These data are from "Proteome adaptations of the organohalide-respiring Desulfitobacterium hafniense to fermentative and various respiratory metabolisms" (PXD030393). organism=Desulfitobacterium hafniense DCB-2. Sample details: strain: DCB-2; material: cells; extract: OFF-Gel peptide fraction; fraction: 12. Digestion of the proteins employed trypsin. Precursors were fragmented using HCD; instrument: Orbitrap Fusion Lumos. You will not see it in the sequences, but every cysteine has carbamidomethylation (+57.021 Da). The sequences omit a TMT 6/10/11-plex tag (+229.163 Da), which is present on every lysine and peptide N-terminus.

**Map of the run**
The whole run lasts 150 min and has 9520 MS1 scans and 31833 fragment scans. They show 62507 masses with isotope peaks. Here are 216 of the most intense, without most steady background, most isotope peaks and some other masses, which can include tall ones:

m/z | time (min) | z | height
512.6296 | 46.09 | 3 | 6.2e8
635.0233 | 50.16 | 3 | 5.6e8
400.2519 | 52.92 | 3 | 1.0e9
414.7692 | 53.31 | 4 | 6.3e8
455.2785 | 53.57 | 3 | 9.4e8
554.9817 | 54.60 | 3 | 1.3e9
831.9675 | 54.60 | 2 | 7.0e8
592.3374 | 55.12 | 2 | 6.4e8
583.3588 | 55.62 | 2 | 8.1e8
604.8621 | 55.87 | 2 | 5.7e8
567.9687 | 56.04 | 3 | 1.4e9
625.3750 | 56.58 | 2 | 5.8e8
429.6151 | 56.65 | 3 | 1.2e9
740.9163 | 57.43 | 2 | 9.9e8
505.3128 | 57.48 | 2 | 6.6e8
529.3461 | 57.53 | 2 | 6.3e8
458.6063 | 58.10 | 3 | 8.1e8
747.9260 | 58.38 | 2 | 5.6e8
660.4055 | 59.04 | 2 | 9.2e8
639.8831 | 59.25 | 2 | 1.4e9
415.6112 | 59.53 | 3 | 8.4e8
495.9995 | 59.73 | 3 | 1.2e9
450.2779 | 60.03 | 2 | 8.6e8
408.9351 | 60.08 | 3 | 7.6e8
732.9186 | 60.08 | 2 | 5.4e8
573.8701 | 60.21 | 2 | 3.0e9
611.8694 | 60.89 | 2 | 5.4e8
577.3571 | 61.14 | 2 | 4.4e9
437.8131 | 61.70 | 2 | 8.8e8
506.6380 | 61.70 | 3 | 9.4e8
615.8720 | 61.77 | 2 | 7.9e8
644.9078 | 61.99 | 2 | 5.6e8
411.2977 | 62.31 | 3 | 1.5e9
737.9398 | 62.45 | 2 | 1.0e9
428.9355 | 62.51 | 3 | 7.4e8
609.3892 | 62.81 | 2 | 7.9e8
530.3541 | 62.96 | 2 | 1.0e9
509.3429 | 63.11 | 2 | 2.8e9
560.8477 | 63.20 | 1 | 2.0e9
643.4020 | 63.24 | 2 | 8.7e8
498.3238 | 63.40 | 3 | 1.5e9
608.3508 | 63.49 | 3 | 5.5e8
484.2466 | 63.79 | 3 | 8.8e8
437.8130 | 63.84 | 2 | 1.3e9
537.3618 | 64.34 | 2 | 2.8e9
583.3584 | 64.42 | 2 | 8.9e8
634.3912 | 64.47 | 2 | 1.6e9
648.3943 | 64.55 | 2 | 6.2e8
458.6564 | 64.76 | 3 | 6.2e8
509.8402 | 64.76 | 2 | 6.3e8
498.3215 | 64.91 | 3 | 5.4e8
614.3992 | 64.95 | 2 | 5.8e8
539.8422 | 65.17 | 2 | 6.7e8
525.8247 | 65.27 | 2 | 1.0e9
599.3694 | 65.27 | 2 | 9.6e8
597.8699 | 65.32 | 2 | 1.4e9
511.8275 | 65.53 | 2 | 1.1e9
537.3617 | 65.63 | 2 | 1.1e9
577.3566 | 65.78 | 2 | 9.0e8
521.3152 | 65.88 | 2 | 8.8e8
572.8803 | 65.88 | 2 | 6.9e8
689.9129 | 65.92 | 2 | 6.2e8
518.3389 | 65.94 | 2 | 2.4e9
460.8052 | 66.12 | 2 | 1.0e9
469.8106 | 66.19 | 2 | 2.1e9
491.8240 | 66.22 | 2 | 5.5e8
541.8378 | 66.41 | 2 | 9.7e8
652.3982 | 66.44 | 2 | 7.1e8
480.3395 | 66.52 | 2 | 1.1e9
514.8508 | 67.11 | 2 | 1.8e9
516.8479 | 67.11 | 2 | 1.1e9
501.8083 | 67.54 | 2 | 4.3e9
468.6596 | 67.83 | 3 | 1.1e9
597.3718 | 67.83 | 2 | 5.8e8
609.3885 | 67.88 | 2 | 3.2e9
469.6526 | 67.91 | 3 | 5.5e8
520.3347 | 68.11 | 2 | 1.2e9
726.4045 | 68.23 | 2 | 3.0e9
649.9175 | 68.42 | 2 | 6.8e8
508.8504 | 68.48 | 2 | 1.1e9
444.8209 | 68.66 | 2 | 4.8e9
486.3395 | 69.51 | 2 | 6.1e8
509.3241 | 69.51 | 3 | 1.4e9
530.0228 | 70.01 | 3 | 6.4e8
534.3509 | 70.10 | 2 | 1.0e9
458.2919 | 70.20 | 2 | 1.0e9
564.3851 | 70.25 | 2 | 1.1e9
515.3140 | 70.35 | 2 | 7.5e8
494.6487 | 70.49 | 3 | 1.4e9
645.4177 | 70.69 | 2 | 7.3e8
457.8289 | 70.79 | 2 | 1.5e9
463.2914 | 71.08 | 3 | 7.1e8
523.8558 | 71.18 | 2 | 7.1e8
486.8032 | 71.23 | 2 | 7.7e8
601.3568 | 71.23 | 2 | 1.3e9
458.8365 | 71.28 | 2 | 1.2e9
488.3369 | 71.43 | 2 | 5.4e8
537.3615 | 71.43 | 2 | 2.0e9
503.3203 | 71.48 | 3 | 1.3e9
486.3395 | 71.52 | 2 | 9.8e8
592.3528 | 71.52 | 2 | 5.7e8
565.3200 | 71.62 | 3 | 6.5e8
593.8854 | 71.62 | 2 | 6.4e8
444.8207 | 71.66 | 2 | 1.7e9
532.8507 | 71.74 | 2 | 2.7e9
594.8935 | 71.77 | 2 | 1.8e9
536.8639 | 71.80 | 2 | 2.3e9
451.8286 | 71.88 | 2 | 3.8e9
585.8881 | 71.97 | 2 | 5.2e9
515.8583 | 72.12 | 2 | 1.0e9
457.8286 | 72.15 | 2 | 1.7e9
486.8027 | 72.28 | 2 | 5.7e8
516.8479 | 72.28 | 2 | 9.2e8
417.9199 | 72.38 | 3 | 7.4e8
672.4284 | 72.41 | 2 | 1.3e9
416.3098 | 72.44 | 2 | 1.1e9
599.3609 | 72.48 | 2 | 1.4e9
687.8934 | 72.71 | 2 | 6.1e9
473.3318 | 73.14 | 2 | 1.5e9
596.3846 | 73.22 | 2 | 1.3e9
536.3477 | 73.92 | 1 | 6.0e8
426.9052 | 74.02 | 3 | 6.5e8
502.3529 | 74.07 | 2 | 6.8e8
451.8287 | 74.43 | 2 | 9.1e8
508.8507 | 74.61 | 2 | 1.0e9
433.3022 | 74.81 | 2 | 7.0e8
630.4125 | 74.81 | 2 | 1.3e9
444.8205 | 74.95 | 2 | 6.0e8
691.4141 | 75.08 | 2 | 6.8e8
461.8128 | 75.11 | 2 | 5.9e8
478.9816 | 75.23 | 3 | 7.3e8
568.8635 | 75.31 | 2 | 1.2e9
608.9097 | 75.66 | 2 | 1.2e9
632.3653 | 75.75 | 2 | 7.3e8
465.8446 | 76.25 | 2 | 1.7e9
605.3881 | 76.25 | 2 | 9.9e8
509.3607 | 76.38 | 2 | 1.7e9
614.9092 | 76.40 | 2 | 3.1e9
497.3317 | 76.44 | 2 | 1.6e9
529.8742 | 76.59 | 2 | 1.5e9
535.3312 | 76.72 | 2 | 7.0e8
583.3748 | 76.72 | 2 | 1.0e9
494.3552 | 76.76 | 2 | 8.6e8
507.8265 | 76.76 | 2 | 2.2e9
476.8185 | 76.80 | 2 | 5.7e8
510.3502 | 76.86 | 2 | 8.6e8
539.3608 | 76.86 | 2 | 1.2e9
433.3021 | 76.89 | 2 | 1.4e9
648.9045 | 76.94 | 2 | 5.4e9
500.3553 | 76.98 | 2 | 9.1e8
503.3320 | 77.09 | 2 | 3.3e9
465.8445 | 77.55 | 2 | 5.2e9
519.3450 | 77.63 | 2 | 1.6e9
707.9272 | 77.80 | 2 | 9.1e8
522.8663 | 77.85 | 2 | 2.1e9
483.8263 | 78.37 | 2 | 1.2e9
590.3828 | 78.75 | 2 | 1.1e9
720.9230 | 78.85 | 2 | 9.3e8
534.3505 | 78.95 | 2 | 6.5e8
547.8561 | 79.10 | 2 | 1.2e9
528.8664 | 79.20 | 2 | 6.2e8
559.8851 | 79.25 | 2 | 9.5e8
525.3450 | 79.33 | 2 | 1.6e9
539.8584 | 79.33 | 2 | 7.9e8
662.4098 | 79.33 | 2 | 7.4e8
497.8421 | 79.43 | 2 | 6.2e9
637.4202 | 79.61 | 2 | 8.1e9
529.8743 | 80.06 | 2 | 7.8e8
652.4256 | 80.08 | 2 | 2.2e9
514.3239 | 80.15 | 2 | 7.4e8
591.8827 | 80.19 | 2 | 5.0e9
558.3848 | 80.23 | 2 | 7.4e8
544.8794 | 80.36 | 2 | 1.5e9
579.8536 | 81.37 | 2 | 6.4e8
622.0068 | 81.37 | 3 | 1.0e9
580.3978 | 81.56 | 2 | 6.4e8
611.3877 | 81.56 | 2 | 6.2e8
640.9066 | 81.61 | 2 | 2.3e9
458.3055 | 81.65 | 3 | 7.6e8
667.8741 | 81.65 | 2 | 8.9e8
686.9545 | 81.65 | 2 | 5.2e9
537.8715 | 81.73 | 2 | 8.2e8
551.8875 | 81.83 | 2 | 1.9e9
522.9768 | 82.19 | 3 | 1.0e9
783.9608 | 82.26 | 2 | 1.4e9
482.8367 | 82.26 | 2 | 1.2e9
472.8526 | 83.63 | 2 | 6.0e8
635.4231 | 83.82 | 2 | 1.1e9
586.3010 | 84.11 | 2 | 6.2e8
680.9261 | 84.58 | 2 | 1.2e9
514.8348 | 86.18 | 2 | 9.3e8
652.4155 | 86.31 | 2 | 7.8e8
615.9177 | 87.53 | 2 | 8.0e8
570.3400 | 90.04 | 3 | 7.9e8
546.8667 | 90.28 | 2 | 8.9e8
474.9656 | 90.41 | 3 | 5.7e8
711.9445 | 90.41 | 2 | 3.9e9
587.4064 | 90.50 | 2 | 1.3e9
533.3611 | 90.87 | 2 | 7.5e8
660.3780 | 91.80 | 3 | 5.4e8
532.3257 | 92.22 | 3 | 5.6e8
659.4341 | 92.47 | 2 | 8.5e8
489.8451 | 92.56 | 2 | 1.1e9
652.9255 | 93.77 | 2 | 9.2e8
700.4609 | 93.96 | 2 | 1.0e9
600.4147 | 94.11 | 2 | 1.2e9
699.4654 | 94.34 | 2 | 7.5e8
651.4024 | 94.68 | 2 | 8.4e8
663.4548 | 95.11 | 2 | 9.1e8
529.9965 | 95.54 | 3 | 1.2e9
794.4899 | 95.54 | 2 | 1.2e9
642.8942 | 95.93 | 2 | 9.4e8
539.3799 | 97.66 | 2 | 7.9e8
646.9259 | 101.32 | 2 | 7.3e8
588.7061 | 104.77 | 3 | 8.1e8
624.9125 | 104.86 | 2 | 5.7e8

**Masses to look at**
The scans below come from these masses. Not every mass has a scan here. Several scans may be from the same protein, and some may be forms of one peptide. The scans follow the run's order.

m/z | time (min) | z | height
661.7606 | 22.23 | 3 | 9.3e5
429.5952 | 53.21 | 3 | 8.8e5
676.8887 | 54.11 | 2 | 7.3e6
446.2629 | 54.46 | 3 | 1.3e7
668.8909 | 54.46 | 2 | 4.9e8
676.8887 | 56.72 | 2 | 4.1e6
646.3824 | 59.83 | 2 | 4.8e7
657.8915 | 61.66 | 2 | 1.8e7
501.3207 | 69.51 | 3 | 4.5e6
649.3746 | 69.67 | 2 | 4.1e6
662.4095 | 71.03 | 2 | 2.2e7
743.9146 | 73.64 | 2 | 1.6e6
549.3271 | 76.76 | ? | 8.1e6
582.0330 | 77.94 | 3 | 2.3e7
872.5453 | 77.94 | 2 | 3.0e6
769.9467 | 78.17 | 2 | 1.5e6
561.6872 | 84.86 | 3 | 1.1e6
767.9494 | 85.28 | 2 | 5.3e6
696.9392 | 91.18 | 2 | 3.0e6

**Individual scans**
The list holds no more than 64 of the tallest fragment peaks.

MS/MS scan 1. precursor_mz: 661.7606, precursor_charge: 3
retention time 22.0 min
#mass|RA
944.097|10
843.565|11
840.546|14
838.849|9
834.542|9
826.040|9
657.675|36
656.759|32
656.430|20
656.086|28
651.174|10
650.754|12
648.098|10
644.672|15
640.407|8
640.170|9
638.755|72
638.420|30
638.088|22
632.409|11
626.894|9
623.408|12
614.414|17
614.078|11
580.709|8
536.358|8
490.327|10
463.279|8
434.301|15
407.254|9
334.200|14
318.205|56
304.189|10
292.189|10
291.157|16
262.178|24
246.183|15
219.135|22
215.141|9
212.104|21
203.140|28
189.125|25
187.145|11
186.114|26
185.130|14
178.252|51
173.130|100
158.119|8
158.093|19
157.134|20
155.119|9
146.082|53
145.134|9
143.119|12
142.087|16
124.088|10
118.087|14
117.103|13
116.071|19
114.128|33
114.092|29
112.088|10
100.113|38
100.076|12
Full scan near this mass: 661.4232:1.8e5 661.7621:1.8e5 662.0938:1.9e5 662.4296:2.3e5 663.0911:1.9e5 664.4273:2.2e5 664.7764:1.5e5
Interpreted peaks: -
Potential peptides: none found

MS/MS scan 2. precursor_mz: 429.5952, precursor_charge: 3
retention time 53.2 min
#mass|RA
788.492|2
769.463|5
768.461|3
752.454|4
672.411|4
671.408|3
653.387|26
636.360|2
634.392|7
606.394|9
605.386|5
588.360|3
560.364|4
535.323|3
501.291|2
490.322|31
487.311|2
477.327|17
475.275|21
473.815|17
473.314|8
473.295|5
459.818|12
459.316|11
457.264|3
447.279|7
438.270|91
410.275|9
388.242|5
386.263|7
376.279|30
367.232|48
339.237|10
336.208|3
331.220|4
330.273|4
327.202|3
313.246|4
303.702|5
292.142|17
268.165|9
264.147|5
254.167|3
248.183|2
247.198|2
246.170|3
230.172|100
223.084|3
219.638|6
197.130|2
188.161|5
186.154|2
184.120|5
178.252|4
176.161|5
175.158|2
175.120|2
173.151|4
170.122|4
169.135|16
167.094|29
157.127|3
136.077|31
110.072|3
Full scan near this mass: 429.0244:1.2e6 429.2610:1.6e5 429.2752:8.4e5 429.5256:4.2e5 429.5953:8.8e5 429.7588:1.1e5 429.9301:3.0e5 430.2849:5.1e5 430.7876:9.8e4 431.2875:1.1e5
Interpreted peaks: 376.279: y1 +K, 490.322: y2 +N, 653.387: y3 +Y, 752.454: y4 +V, 367.232: b1 +H, 184.120: b1^2+, 438.270: b2 +A, 219.638: b2^2+, 535.323: b3 +P, 268.165: b3^2+, 634.392: b4 +V, 473.295: y2-NH3, 636.360: y3-NH3, 339.237: a1, 410.275: a2, 606.394: a4, 169.135: int. PV-CO, 197.130: int. PV, 110.072: immonium H, 136.077: immonium Y, 230.172: tag ion
Potential peptides:
  HAPVYNK - 0.98
From: tRNA (guanine-N(1)-)-methyltransferase C-terminal domain-containing protein (Dhaf_3756, B8FRL2)

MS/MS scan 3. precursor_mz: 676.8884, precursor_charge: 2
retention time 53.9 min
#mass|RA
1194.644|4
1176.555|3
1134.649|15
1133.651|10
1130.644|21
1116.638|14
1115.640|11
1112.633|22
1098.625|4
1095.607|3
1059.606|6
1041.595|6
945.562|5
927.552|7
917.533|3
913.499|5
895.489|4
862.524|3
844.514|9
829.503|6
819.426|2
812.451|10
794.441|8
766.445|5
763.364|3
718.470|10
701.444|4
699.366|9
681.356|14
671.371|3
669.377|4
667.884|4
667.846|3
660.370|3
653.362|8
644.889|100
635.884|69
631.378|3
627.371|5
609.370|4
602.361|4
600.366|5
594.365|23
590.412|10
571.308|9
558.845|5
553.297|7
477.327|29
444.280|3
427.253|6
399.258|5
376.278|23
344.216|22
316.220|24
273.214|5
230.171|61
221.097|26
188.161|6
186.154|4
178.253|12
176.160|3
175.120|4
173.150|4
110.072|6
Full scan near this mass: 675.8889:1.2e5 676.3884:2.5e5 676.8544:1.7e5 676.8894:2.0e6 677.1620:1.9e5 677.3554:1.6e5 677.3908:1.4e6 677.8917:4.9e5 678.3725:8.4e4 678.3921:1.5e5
Interpreted peaks: 376.278: y1 +K, 477.327: y2 +T, 590.412: y3 +I, 718.470: y4 +Q, 344.216: b1 +N, 763.364: b4 +M[Dioxidation]QQ, 701.444: y4-NH3, 829.503: y5-NH3, 316.220: a1, 667.884: precursor-H2O^2+, 230.171: tag ion
Potential peptides:
  NM[Dioxidation]QQITK - 0.90
From: ATP synthase gamma chain (atpG, B8FZ35)

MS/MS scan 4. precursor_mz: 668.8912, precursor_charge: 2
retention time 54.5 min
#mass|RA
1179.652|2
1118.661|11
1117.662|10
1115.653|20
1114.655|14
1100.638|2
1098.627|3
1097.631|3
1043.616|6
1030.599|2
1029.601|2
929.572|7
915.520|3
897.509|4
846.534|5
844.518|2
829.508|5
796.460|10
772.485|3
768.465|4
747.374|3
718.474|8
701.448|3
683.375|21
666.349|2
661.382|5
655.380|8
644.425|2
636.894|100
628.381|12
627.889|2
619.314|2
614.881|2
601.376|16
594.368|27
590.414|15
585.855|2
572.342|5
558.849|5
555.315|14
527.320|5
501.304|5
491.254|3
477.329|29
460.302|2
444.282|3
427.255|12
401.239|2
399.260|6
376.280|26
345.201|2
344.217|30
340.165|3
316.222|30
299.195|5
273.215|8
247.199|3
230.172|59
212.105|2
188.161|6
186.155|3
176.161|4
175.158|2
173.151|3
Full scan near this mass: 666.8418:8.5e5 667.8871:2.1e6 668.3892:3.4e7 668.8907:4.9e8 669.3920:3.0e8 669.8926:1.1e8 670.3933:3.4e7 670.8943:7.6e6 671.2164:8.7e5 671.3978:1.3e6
Against scan 3, this peptide measures about 15.99 Da lighter. Shared peaks include that scan's b1, y1, y2, y3 and y4. Shifted by that mass: scan 3's b4 to 747.374.
Interpreted peaks: 376.280: y1 +K, 477.329: y2 +T, 590.414: y3 +I, 718.474: y4 +Q, 846.534: y5 +Q, 344.217: b1 +N, 491.254: b2 +M[Oxidation], 619.314: b3 +Q, 747.374: b4 +Q, 460.302: y2-NH3, 701.448: y4-NH3, 829.508: y5-NH3, 929.572: y6-CH4SO, 427.255: b2-CH4SO, 555.315: b3-CH4SO, 683.375: b4-CH4SO, 796.460: b5-CH4SO, 897.509: b6-CH4SO, 316.222: a1, 636.894: precursor-CH4SO^2+, 230.172: tag ion
Potential peptides:
  NM[Oxidation]QQITK - 0.99
From: ATP synthase gamma chain (atpG, B8FZ35)

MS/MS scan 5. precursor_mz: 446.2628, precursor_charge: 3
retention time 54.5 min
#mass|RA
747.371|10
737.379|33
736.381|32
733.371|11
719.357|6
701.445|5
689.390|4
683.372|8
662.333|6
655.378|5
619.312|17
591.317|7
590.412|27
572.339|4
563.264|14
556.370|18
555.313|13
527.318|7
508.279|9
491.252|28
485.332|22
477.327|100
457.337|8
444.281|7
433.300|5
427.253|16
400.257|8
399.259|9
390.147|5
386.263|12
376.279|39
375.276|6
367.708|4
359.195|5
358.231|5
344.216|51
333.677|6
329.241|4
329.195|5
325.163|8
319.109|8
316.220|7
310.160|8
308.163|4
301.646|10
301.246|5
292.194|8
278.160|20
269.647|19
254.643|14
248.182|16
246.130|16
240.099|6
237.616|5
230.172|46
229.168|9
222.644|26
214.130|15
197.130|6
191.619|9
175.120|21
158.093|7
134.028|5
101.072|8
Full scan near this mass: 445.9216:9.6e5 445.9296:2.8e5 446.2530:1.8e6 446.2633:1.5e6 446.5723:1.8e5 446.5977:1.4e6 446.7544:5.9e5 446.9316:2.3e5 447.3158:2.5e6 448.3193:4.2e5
The same neutral mass as scan 4, at another charge and at about the same time. The peaks in common include scan 4's b1, b2, b3, b4, y1, y2 and y3.
Interpreted peaks: 376.279: y1 +K, 477.327: y2 +T, 590.412: y3 +I, 344.216: b1 +N, 491.252: b2 +M[Oxidation], 619.312: b3 +Q, 747.371: b4 +Q, 701.445: y4-NH3, 427.253: b2-CH4SO, 555.313: b3-CH4SO, 683.372: b4-CH4SO, 316.220: a1, 591.317: a3, 101.072: immonium Q, 230.172: tag ion
Potential peptides:
  NM[Oxidation]QQITK - 0.99
From: ATP synthase gamma chain (atpG, B8FZ35)

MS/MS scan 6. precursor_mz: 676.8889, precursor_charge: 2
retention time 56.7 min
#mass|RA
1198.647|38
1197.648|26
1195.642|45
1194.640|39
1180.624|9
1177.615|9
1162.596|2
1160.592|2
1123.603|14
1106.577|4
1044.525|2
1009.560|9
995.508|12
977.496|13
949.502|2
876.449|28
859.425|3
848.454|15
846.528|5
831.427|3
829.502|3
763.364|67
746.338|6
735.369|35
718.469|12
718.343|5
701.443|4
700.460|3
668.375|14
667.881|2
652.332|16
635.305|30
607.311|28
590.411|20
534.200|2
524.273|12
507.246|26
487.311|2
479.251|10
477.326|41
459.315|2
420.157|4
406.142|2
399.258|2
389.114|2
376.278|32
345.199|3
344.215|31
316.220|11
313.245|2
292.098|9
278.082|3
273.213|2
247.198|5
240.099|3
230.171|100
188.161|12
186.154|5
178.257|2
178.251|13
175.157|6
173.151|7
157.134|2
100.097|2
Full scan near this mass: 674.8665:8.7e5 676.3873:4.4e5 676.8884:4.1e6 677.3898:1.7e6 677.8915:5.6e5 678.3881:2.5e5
Same precursor as scan 3, but 3 min later. Shared peaks include that scan's b1, b4, y1, y2, y3 and y4.
Interpreted peaks: 376.278: y1 +K, 477.326: y2 +T, 590.411: y3 +I, 718.469: y4 +Q, 846.528: y5 +Q, 1009.560: y6 +M[Dioxidation], 344.215: b1 +N, 507.246: b2 +M[Dioxidation], 635.305: b3 +Q, 763.364: b4 +Q, 876.449: b5 +I, 977.496: b6 +T, 459.315: y2-H2O, 700.460: y4-H2O, 701.443: y4-NH3, 829.502: y5-NH3, 746.338: b4-NH3, 859.425: b5-NH3, 316.220: a1, 479.251: a2, 607.311: a3, 735.369: a4, 848.454: a5, 949.502: a6, 667.881: precursor-H2O^2+, 668.375: precursor-NH3^2+, 292.098: int. M[Dioxidation]Q, 420.157: int. M[Dioxidation]QQ, 230.171: tag ion
Potential peptides:
  NM[Dioxidation]QQITK - 0.90
From: ATP synthase gamma chain (atpG, B8FZ35)

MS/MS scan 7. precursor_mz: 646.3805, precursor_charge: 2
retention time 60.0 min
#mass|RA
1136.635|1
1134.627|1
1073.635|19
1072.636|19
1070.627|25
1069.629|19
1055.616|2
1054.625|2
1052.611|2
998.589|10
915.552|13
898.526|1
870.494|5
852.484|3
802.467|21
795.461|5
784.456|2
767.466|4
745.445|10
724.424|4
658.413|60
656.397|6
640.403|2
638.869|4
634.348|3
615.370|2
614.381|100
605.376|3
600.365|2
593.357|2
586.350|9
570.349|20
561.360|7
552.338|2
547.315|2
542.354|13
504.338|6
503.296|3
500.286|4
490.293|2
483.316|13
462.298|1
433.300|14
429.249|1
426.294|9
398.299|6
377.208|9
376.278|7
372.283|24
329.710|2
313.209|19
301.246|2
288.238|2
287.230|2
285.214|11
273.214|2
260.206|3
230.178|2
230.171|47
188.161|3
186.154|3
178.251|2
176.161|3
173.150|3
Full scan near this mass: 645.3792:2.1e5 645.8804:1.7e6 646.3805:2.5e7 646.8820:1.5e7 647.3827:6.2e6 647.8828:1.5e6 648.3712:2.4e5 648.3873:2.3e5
Interpreted peaks: 376.278: y1 +K, 433.300: y2 +G, 504.338: y3 +A, 561.360: y4 +G, 658.413: y5 +P, 329.710: y5^2+, 745.445: y6 +S, 802.467: y7 +G, 915.552: y8 +I, 377.208: b1 +M[Oxidation], 490.293: b2 +I, 547.315: b3 +G, 634.348: b4 +S, 784.456: y7-H2O, 898.526: y8-NH3, 426.294: b2-CH4SO, 483.316: b3-CH4SO, 570.349: b4-CH4SO, 724.424: b6-CH4SO, 795.461: b7-CH4SO, 852.484: b8-CH4SO, 462.298: a2, 614.381: precursor-CH4SO^2+, 230.171: tag ion
Potential peptides:
  M[Oxidation]IGSPGAGK - 0.99
From: Hydrogenase accessory protein HypB (Dhaf_4943, B8G0K0)

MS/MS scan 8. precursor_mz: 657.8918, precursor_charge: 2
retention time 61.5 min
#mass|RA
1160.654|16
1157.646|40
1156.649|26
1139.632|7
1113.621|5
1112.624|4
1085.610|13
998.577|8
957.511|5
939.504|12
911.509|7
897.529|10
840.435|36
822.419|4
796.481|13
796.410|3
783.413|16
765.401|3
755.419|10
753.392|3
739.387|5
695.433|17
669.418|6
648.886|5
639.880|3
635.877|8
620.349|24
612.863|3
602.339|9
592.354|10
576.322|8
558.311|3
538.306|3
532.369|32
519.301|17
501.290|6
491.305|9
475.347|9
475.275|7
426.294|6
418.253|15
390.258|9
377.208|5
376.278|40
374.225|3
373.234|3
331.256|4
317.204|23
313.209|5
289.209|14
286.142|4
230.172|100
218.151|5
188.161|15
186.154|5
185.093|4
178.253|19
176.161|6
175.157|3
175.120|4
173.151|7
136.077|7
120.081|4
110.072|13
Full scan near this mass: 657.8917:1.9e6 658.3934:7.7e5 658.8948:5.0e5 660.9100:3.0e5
Interpreted peaks: 376.278: y1 +K, 475.347: y2 +V, 532.369: y3 +G, 695.433: y4 +Y, 796.481: y5 +T, 897.529: y6 +T, 998.577: y7 +T, 317.204: b1 +S, 418.253: b2 +T, 519.301: b3 +T, 620.349: b4 +T, 783.413: b5 +Y, 840.435: b6 +G, 939.504: b7 +V, 501.290: b3-H2O, 602.339: b4-H2O, 765.401: b5-H2O, 822.419: b6-H2O, 289.209: a1, 390.258: a2, 491.305: a3, 592.354: a4, 755.419: a5, 911.509: a7, 648.886: precursor-H2O^2+, 136.077: immonium Y, 230.172: tag ion
Potential peptides:
  STTTYGVK - 0.99
From: tRNA (guanine-N(1)-)-methyltransferase C-terminal domain-containing protein (Dhaf_3756, B8FRL2)

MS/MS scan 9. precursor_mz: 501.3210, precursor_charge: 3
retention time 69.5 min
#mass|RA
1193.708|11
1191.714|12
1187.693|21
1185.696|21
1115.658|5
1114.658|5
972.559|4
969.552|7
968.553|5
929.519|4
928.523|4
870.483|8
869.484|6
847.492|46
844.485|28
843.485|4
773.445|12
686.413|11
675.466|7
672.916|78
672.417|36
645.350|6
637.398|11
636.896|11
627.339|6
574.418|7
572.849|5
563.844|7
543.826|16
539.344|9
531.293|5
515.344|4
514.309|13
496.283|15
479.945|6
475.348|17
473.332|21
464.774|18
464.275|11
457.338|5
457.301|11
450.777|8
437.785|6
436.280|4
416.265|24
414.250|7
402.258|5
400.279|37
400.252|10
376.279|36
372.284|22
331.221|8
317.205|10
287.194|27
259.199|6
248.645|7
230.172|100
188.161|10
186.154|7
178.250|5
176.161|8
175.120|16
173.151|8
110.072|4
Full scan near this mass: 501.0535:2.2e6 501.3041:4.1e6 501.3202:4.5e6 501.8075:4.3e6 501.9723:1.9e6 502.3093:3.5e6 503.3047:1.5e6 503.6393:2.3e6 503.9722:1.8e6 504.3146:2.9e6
Interpreted peaks: 376.279: y1 +K, 475.348: y2 +V, 574.418: y3 +V, 675.466: y4 +T, 287.194: b1 +G, 457.338: y2-H2O, 259.199: a1, 230.172: tag ion
Potential peptides:
  GGAGLIETVVK - 0.90
From: Gamma-glutamyl phosphate reductase (proA, B8FUB6)

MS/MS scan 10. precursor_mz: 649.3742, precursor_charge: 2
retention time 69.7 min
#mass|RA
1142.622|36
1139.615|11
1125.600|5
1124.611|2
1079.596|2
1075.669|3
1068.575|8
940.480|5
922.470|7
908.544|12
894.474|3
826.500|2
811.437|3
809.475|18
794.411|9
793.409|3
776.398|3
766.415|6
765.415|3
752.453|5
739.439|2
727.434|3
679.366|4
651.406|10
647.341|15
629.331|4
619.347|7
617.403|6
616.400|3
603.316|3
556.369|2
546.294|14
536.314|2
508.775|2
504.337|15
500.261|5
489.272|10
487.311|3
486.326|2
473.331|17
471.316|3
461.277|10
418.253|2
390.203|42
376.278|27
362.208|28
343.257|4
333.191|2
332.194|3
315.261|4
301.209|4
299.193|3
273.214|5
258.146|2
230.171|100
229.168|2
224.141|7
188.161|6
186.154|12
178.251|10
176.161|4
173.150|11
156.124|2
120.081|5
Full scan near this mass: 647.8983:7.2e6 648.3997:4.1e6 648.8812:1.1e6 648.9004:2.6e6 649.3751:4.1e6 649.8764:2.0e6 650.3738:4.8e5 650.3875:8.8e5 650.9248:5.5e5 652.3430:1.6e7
Interpreted peaks: 376.278: y1 +K, 504.337: y2 +Q, 651.406: y3 +F, 752.453: y4 +T, 809.475: y5 +G, 908.544: y6 +V, 390.203: b1 +C, 489.272: b2 +V, 546.294: b3 +G, 647.341: b4 +T, 794.411: b5 +F, 922.470: b6 +Q, 486.326: y2-H2O, 487.311: y2-NH3, 629.331: b4-H2O, 776.398: b5-H2O, 362.208: a1, 461.277: a2, 619.347: a4, 766.415: a5, 894.474: a6, 258.146: int. VGT, 120.081: immonium F, 230.171: tag ion
Potential peptides:
  CVGTFQK - 0.99
From: Arylsulfotransferase (Dhaf_3734, B8FRJ0)

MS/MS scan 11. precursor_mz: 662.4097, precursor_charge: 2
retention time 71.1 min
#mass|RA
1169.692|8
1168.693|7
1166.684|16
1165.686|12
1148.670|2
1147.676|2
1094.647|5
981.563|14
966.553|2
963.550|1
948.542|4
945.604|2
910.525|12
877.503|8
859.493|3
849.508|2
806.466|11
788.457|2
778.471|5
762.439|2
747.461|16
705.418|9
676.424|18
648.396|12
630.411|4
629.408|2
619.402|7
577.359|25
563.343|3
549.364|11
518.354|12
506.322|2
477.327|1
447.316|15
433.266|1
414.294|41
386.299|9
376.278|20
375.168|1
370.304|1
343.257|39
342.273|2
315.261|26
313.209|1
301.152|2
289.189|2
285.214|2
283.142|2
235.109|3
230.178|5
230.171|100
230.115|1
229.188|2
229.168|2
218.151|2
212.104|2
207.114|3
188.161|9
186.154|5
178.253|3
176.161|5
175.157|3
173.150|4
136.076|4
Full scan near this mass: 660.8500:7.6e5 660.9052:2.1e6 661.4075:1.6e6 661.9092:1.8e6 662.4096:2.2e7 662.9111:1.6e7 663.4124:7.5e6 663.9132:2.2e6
Interpreted peaks: 376.278: y1 +K, 447.316: y2 +A, 518.354: y3 +A, 619.402: y4 +T, 676.424: y5 +G, 747.461: y6 +A, 910.525: y7 +Y, 981.563: y8 +A, 343.257: b1 +L, 414.294: b2 +A, 577.359: b3 +Y, 648.396: b4 +A, 705.418: b5 +G, 806.466: b6 +T, 877.503: b7 +A, 948.542: b8 +A, 963.550: y8-H2O, 788.457: b6-H2O, 859.493: b7-H2O, 315.261: a1, 386.299: a2, 549.364: a3, 778.471: a6, 849.508: a7, 207.114: int. AY-CO, 212.104: int. AGT-H2O, 230.115: int. AGT, 235.109: int. AY, 301.152: int. AGTA, 136.076: immonium Y, 230.171: tag ion
Potential peptides:
  LAYAGTAAK - 0.99
From: Gamma-glutamyl phosphate reductase (proA, B8FUB6)

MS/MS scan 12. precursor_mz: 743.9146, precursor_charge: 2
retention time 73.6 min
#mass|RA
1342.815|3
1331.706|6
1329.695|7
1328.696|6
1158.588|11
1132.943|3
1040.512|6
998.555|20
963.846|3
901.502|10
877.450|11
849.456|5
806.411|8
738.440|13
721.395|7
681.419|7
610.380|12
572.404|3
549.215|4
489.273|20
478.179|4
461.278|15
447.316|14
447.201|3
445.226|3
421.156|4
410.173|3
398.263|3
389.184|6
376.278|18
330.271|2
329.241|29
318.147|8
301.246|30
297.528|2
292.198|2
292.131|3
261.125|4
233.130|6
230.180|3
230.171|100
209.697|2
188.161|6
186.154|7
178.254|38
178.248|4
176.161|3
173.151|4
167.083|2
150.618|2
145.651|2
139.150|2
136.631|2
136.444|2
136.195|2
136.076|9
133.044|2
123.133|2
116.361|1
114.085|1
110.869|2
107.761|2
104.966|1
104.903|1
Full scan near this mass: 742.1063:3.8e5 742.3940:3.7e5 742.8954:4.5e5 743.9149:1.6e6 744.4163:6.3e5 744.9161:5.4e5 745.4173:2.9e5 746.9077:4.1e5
Interpreted peaks: 376.278: y1 +K, 447.316: y2 +A, 610.380: y3 +Y, 681.419: y4 +A, 738.440: y5 +G, 901.502: y6 +Y, 998.555: y7 +P, 1158.588: y8 +C, 329.241: b1 +V, 489.273: b2 +C, 806.411: b5 +PYG, 877.450: b6 +A, 1040.512: b7 +Y, 301.246: a1, 461.278: a2, 849.456: a6, 233.130: int. PY-CO, 261.125: int. PY, 292.131: int. YGA, 318.147: int. PYG, 389.184: int. PYGA, 421.156: int. CPY, 478.179: int. CPYG, 133.044: immonium C(cam), 136.076: immonium Y, 230.171: tag ion
Potential peptides:
  VCPYGAYAK - 0.99
From: 4Fe-4S ferredoxin iron-sulfur binding domain protein (Dhaf_0551, B8FUX2)

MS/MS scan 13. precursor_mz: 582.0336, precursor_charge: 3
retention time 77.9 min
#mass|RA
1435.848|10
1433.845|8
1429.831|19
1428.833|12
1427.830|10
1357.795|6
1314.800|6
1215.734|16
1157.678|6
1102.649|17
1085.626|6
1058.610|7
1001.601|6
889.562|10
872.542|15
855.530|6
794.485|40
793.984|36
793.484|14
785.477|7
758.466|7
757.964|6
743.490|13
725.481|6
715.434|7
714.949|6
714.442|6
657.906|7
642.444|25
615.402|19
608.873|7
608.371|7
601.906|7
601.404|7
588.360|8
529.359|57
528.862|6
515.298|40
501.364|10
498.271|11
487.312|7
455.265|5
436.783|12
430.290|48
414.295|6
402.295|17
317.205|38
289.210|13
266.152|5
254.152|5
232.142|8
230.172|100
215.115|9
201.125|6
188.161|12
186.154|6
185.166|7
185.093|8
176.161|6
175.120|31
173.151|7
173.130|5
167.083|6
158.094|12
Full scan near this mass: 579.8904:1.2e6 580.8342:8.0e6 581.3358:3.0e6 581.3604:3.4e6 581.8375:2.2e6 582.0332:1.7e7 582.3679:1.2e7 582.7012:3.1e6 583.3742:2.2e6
Interpreted peaks: 175.120: y1 +R, 232.142: y2 +G, 515.298: y5 +PSV, 436.783: y6^2+ +K, 1001.601: y7 +E, 1102.649: y8 +T, 1215.734: y9 +L, 608.371: y9^2+, 1314.800: y10 +V, 657.906: y10^2+, 714.442: y11^2+ +L, 317.205: b1 +S, 430.290: b2 +L, 529.359: b3 +V, 642.444: b4 +L, 743.490: b5 +T, 872.542: b6 +E, 615.402: b7^2+ +K, 158.094: y1-NH3, 215.115: y2-NH3, 498.271: y5-NH3, 855.530: y6-NH3, 1085.626: y8-NH3, 725.481: b5-H2O, 289.210: a1, 402.295: a2, 501.364: a3, 167.083: int. PS-H2O, 185.093: int. PS, 487.312: int. EK, 588.360: int. TEK, 230.172: tag ion, 608.873: y9^2+ 13C, 714.949: y11^2+ 13C
Potential peptides:
  SLVLTEKPSVGR - 0.99
From: DNA topoisomerase 3 (topB, B8FZ29)

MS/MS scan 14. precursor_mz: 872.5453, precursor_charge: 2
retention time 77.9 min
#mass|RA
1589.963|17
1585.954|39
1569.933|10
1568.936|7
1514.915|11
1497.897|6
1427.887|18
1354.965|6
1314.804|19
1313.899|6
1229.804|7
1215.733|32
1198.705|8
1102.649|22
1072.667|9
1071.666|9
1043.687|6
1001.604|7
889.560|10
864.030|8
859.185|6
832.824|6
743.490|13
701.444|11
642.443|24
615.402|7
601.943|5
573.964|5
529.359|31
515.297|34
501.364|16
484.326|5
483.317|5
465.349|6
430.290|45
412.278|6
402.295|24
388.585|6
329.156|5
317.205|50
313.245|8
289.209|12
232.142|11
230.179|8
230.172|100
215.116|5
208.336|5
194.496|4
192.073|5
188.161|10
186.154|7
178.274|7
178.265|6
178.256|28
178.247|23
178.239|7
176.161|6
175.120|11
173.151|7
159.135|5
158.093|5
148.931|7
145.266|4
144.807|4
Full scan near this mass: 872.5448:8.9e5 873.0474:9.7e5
The same neutral mass as scan 13, in a different charge state and at about the same time. Recurring here: scan 13's b7^2+, y1, y2, y5, y7, y8, y9 and y10.
Interpreted peaks: 175.120: y1 +R, 232.142: y2 +G, 515.297: y5 +PSV, 1001.604: y7 +EK, 1102.649: y8 +T, 1215.733: y9 +L, 1314.804: y10 +V, 1427.887: y11 +L, 317.205: b1 +S, 430.290: b2 +L, 529.359: b3 +V, 642.443: b4 +L, 743.490: b5 +T, 1229.804: b7 +EK, 615.402: b7^2+, 158.093: y1-NH3, 215.116: y2-NH3, 1198.705: y9-NH3, 412.278: b2-H2O, 289.209: a1, 402.295: a2, 501.364: a3, 864.030: precursor-NH3^2+, 701.444: int. LTEK, 230.172: tag ion
Potential peptides:
  SLVLTEKPSVGR - 0.99
From: DNA topoisomerase 3 (topB, B8FZ29)

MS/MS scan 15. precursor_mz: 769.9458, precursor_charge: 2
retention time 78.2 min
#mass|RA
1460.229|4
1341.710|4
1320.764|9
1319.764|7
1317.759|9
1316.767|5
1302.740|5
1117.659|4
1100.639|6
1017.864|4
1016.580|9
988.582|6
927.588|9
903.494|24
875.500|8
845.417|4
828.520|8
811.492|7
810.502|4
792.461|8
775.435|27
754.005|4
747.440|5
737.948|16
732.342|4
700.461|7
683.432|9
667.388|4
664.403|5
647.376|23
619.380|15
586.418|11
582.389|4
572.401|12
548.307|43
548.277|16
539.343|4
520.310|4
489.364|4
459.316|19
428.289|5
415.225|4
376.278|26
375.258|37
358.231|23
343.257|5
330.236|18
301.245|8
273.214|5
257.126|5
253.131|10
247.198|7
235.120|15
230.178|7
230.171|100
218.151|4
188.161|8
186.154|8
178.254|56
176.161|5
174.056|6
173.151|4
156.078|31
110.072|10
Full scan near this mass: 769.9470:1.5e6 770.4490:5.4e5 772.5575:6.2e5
Interpreted peaks: 376.278: y1 +K, 358.231: b1 +Q, 548.307: b2 +W[Trp->Kynurenin], 647.376: b3 +V, 775.435: b4 +Q, 903.494: b5 +Q, 1016.580: b6 +L, 459.316: y2-CH4SO, 572.401: y3-CH4SO, 700.461: y4-CH4SO, 828.520: y5-CH4SO, 927.588: y6-CH4SO, 1117.659: y7-CH4SO, 330.236: a1, 520.310: a2, 619.380: a3, 747.440: a4, 875.500: a5, 988.582: a6, 737.948: precursor-CH4SO^2+, 230.171: tag ion
Potential peptides:
  QW[Trp->Kynurenin]VQQLM[Oxidation]K - 0.90
From: Gamma-glutamyl phosphate reductase (proA, B8FUB6)

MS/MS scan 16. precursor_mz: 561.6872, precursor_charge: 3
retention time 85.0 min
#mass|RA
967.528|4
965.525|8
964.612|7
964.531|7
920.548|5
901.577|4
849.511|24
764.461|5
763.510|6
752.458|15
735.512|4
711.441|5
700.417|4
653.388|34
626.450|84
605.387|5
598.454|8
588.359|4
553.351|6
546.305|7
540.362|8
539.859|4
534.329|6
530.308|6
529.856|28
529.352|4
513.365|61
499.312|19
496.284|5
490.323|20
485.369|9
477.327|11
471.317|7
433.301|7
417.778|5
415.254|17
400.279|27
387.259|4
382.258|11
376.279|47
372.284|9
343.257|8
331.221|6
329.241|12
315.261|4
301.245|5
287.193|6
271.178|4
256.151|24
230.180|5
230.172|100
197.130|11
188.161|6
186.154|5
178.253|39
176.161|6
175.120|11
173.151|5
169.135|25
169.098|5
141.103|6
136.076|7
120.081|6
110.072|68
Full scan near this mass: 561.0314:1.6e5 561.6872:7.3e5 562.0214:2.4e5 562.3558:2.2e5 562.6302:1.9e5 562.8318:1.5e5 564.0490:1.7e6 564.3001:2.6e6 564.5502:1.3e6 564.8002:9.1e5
Against scan 2, the neutral mass is about 396.28 Da heavier. The peaks in common include that scan's y1, y2, y3 and y4. Shifted by that mass, divided by the ion's charge: that scan's b1 to 763.510 (b5 here), b1^2+ to 382.258 (b5^2+ here), b2^2+ to 417.778 (b6^2+ here).
Interpreted peaks: 376.279: y1 +K, 490.323: y2 +N, 653.388: y3 +Y, 752.458: y4 +V, 849.511: y5 +P, 920.548: y6 +A, 329.241: b1 +V, 400.279: b2 +A, 513.365: b3 +L, 626.450: b4 +L, 763.510: b5 +H, 382.258: b5^2+, 417.778: b6^2+ +A, 301.245: a1, 372.284: a2, 485.369: a3, 598.454: a4, 735.512: a5, 141.103: int. AP-CO, 169.098: int. AP, 169.135: int. PV-CO, 197.130: int. PV, 110.072: immonium H, 136.076: immonium Y, 230.172: tag ion
Potential peptides:
  VALLHAPVYNK - 0.99
From: tRNA (guanine-N(1)-)-methyltransferase C-terminal domain-containing protein (Dhaf_3756, B8FRL2)

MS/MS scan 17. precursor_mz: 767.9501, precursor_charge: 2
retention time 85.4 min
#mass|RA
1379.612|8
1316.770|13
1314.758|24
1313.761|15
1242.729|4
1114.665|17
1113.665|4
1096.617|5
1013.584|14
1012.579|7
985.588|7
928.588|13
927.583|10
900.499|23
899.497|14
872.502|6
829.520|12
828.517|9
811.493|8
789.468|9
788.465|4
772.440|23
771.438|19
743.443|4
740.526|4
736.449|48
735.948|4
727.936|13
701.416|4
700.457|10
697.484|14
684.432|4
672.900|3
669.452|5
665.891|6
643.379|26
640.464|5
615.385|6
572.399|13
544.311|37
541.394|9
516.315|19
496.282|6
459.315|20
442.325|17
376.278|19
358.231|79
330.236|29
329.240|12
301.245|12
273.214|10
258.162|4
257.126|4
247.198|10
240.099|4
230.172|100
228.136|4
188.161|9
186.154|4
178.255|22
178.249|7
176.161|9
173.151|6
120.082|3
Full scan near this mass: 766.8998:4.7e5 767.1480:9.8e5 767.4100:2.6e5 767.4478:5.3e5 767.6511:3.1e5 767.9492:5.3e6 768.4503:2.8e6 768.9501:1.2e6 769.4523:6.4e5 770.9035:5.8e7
Relative to scan 15, the neutral mass is about 3.99 Da lighter. Shared peaks include scan 15's b1 and y1. Moved by the same mass: that scan's b2 to 544.311, b3 to 643.379, b4 to 771.438, b5 to 899.497, b6 to 1012.579.
Interpreted peaks: 376.278: y1 +K, 358.231: b1 +Q, 544.311: b2 +W, 643.379: b3 +V, 771.438: b4 +Q, 899.497: b5 +Q, 1012.579: b6 +L, 459.315: y2-CH4SO, 572.399: y3-CH4SO, 700.457: y4-CH4SO, 828.517: y5-CH4SO, 927.583: y6-CH4SO, 1113.665: y7-CH4SO, 330.236: a1, 516.315: a2, 615.385: a3, 743.443: a4, 735.948: precursor-CH4SO^2+, 230.172: tag ion
Potential peptides:
  QWVQQLM[Oxidation]K - 0.90
From: Gamma-glutamyl phosphate reductase (proA, B8FUB6)

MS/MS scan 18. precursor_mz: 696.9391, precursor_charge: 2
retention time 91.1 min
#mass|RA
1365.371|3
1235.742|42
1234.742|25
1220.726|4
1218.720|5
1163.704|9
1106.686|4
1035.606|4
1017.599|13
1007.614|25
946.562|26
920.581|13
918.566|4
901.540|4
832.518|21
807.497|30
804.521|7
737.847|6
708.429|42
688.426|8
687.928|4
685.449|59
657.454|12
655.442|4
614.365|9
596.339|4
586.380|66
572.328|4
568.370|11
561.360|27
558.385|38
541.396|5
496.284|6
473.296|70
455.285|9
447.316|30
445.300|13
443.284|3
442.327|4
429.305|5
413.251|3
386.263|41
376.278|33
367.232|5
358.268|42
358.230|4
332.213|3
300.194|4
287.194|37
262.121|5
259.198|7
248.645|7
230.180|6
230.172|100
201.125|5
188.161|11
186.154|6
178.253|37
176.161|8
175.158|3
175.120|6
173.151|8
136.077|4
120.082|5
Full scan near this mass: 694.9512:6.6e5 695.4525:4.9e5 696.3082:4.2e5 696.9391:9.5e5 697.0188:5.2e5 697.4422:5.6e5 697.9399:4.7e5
Interpreted peaks: 376.278: y1 +K, 447.316: y2 +A, 561.360: y3 +N, 708.429: y4 +F, 807.497: y5 +V, 920.581: y6 +I, 1007.614: y7 +S, 1106.686: y8 +V, 287.194: b1 +G, 386.263: b2 +V, 473.296: b3 +S, 586.380: b4 +I, 685.449: b5 +V, 832.518: b6 +F, 946.562: b7 +N, 1017.599: b8 +A, 429.305: y2-H2O, 455.285: b3-H2O, 568.370: b4-H2O, 259.198: a1, 358.268: a2, 445.300: a3, 558.385: a4, 657.454: a5, 804.521: a6, 918.566: a7, 687.928: precursor-H2O^2+, 688.426: precursor-NH3^2+, 201.125: int. SI, 262.121: int. FN, 300.194: int. VSI, 120.082: immonium F, 230.172: tag ion
Potential peptides:
  GVSIVFNAK - 0.99
From: Gamma-glutamyl phosphate reductase (proA, B8FUB6)

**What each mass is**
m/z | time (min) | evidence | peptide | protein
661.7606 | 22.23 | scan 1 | unlabelled | -
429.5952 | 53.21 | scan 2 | HAPVYNK | tRNA (guanine-N(1)-)-methyltransferase C-terminal domain-containing protein (B8FRL2)
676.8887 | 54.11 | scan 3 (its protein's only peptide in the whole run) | NM[Dioxidation]QQITK | atpG (rests on one peptide)
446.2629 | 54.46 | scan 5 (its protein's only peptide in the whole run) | NM[Oxidation]QQITK | atpG (rests on one peptide)
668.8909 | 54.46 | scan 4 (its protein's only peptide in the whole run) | NM[Oxidation]QQITK | atpG (rests on one peptide)
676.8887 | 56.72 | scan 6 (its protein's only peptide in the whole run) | NM[Dioxidation]QQITK | atpG (rests on one peptide)
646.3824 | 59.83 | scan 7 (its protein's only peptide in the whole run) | M[Oxidation]IGSPGAGK | Hydrogenase accessory protein HypB (B8G0K0) (rests on one peptide)
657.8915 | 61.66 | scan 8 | STTTYGVK | tRNA (guanine-N(1)-)-methyltransferase C-terminal domain-containing protein (B8FRL2)
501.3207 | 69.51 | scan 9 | GGAGLIETVVK | proA
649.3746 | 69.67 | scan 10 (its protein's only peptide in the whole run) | CVGTFQK | Arylsulfotransferase (B8FRJ0) (rests on one peptide)
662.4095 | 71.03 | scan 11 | LAYAGTAAK | proA
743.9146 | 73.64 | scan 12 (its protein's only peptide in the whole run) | VCPYGAYAK | 4Fe-4S ferredoxin iron-sulfur binding domain protein (B8FUX2) (rests on one peptide)
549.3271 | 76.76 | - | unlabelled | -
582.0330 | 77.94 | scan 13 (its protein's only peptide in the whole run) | SLVLTEKPSVGR | topB (rests on one peptide)
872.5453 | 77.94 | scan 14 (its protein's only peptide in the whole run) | SLVLTEKPSVGR | topB (rests on one peptide)
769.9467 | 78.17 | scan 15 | QW[Trp->Kynurenin]VQQLM[Oxidation]K | proA
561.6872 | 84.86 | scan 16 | VALLHAPVYNK | tRNA (guanine-N(1)-)-methyltransferase C-terminal domain-containing protein (B8FRL2)
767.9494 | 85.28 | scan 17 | QWVQQLM[Oxidation]K | proA
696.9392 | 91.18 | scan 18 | GVSIVFNAK | proA

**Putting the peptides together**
- Scans 2, 8 and 16: 3 peptides of tRNA (guanine-N(1)-)-methyltransferase C-terminal domain-containing protein (Dhaf_3756, B8FRL2). These scans cover residues 6-16 and 36-43 of its 185 residues.
- Scans 9, 11, 15, 17 and 18: 4 peptides of Gamma-glutamyl phosphate reductase (proA, B8FUB6). These scans cover residues 21-29, 186-193, 205-215 and 242-250 of its 417 residues.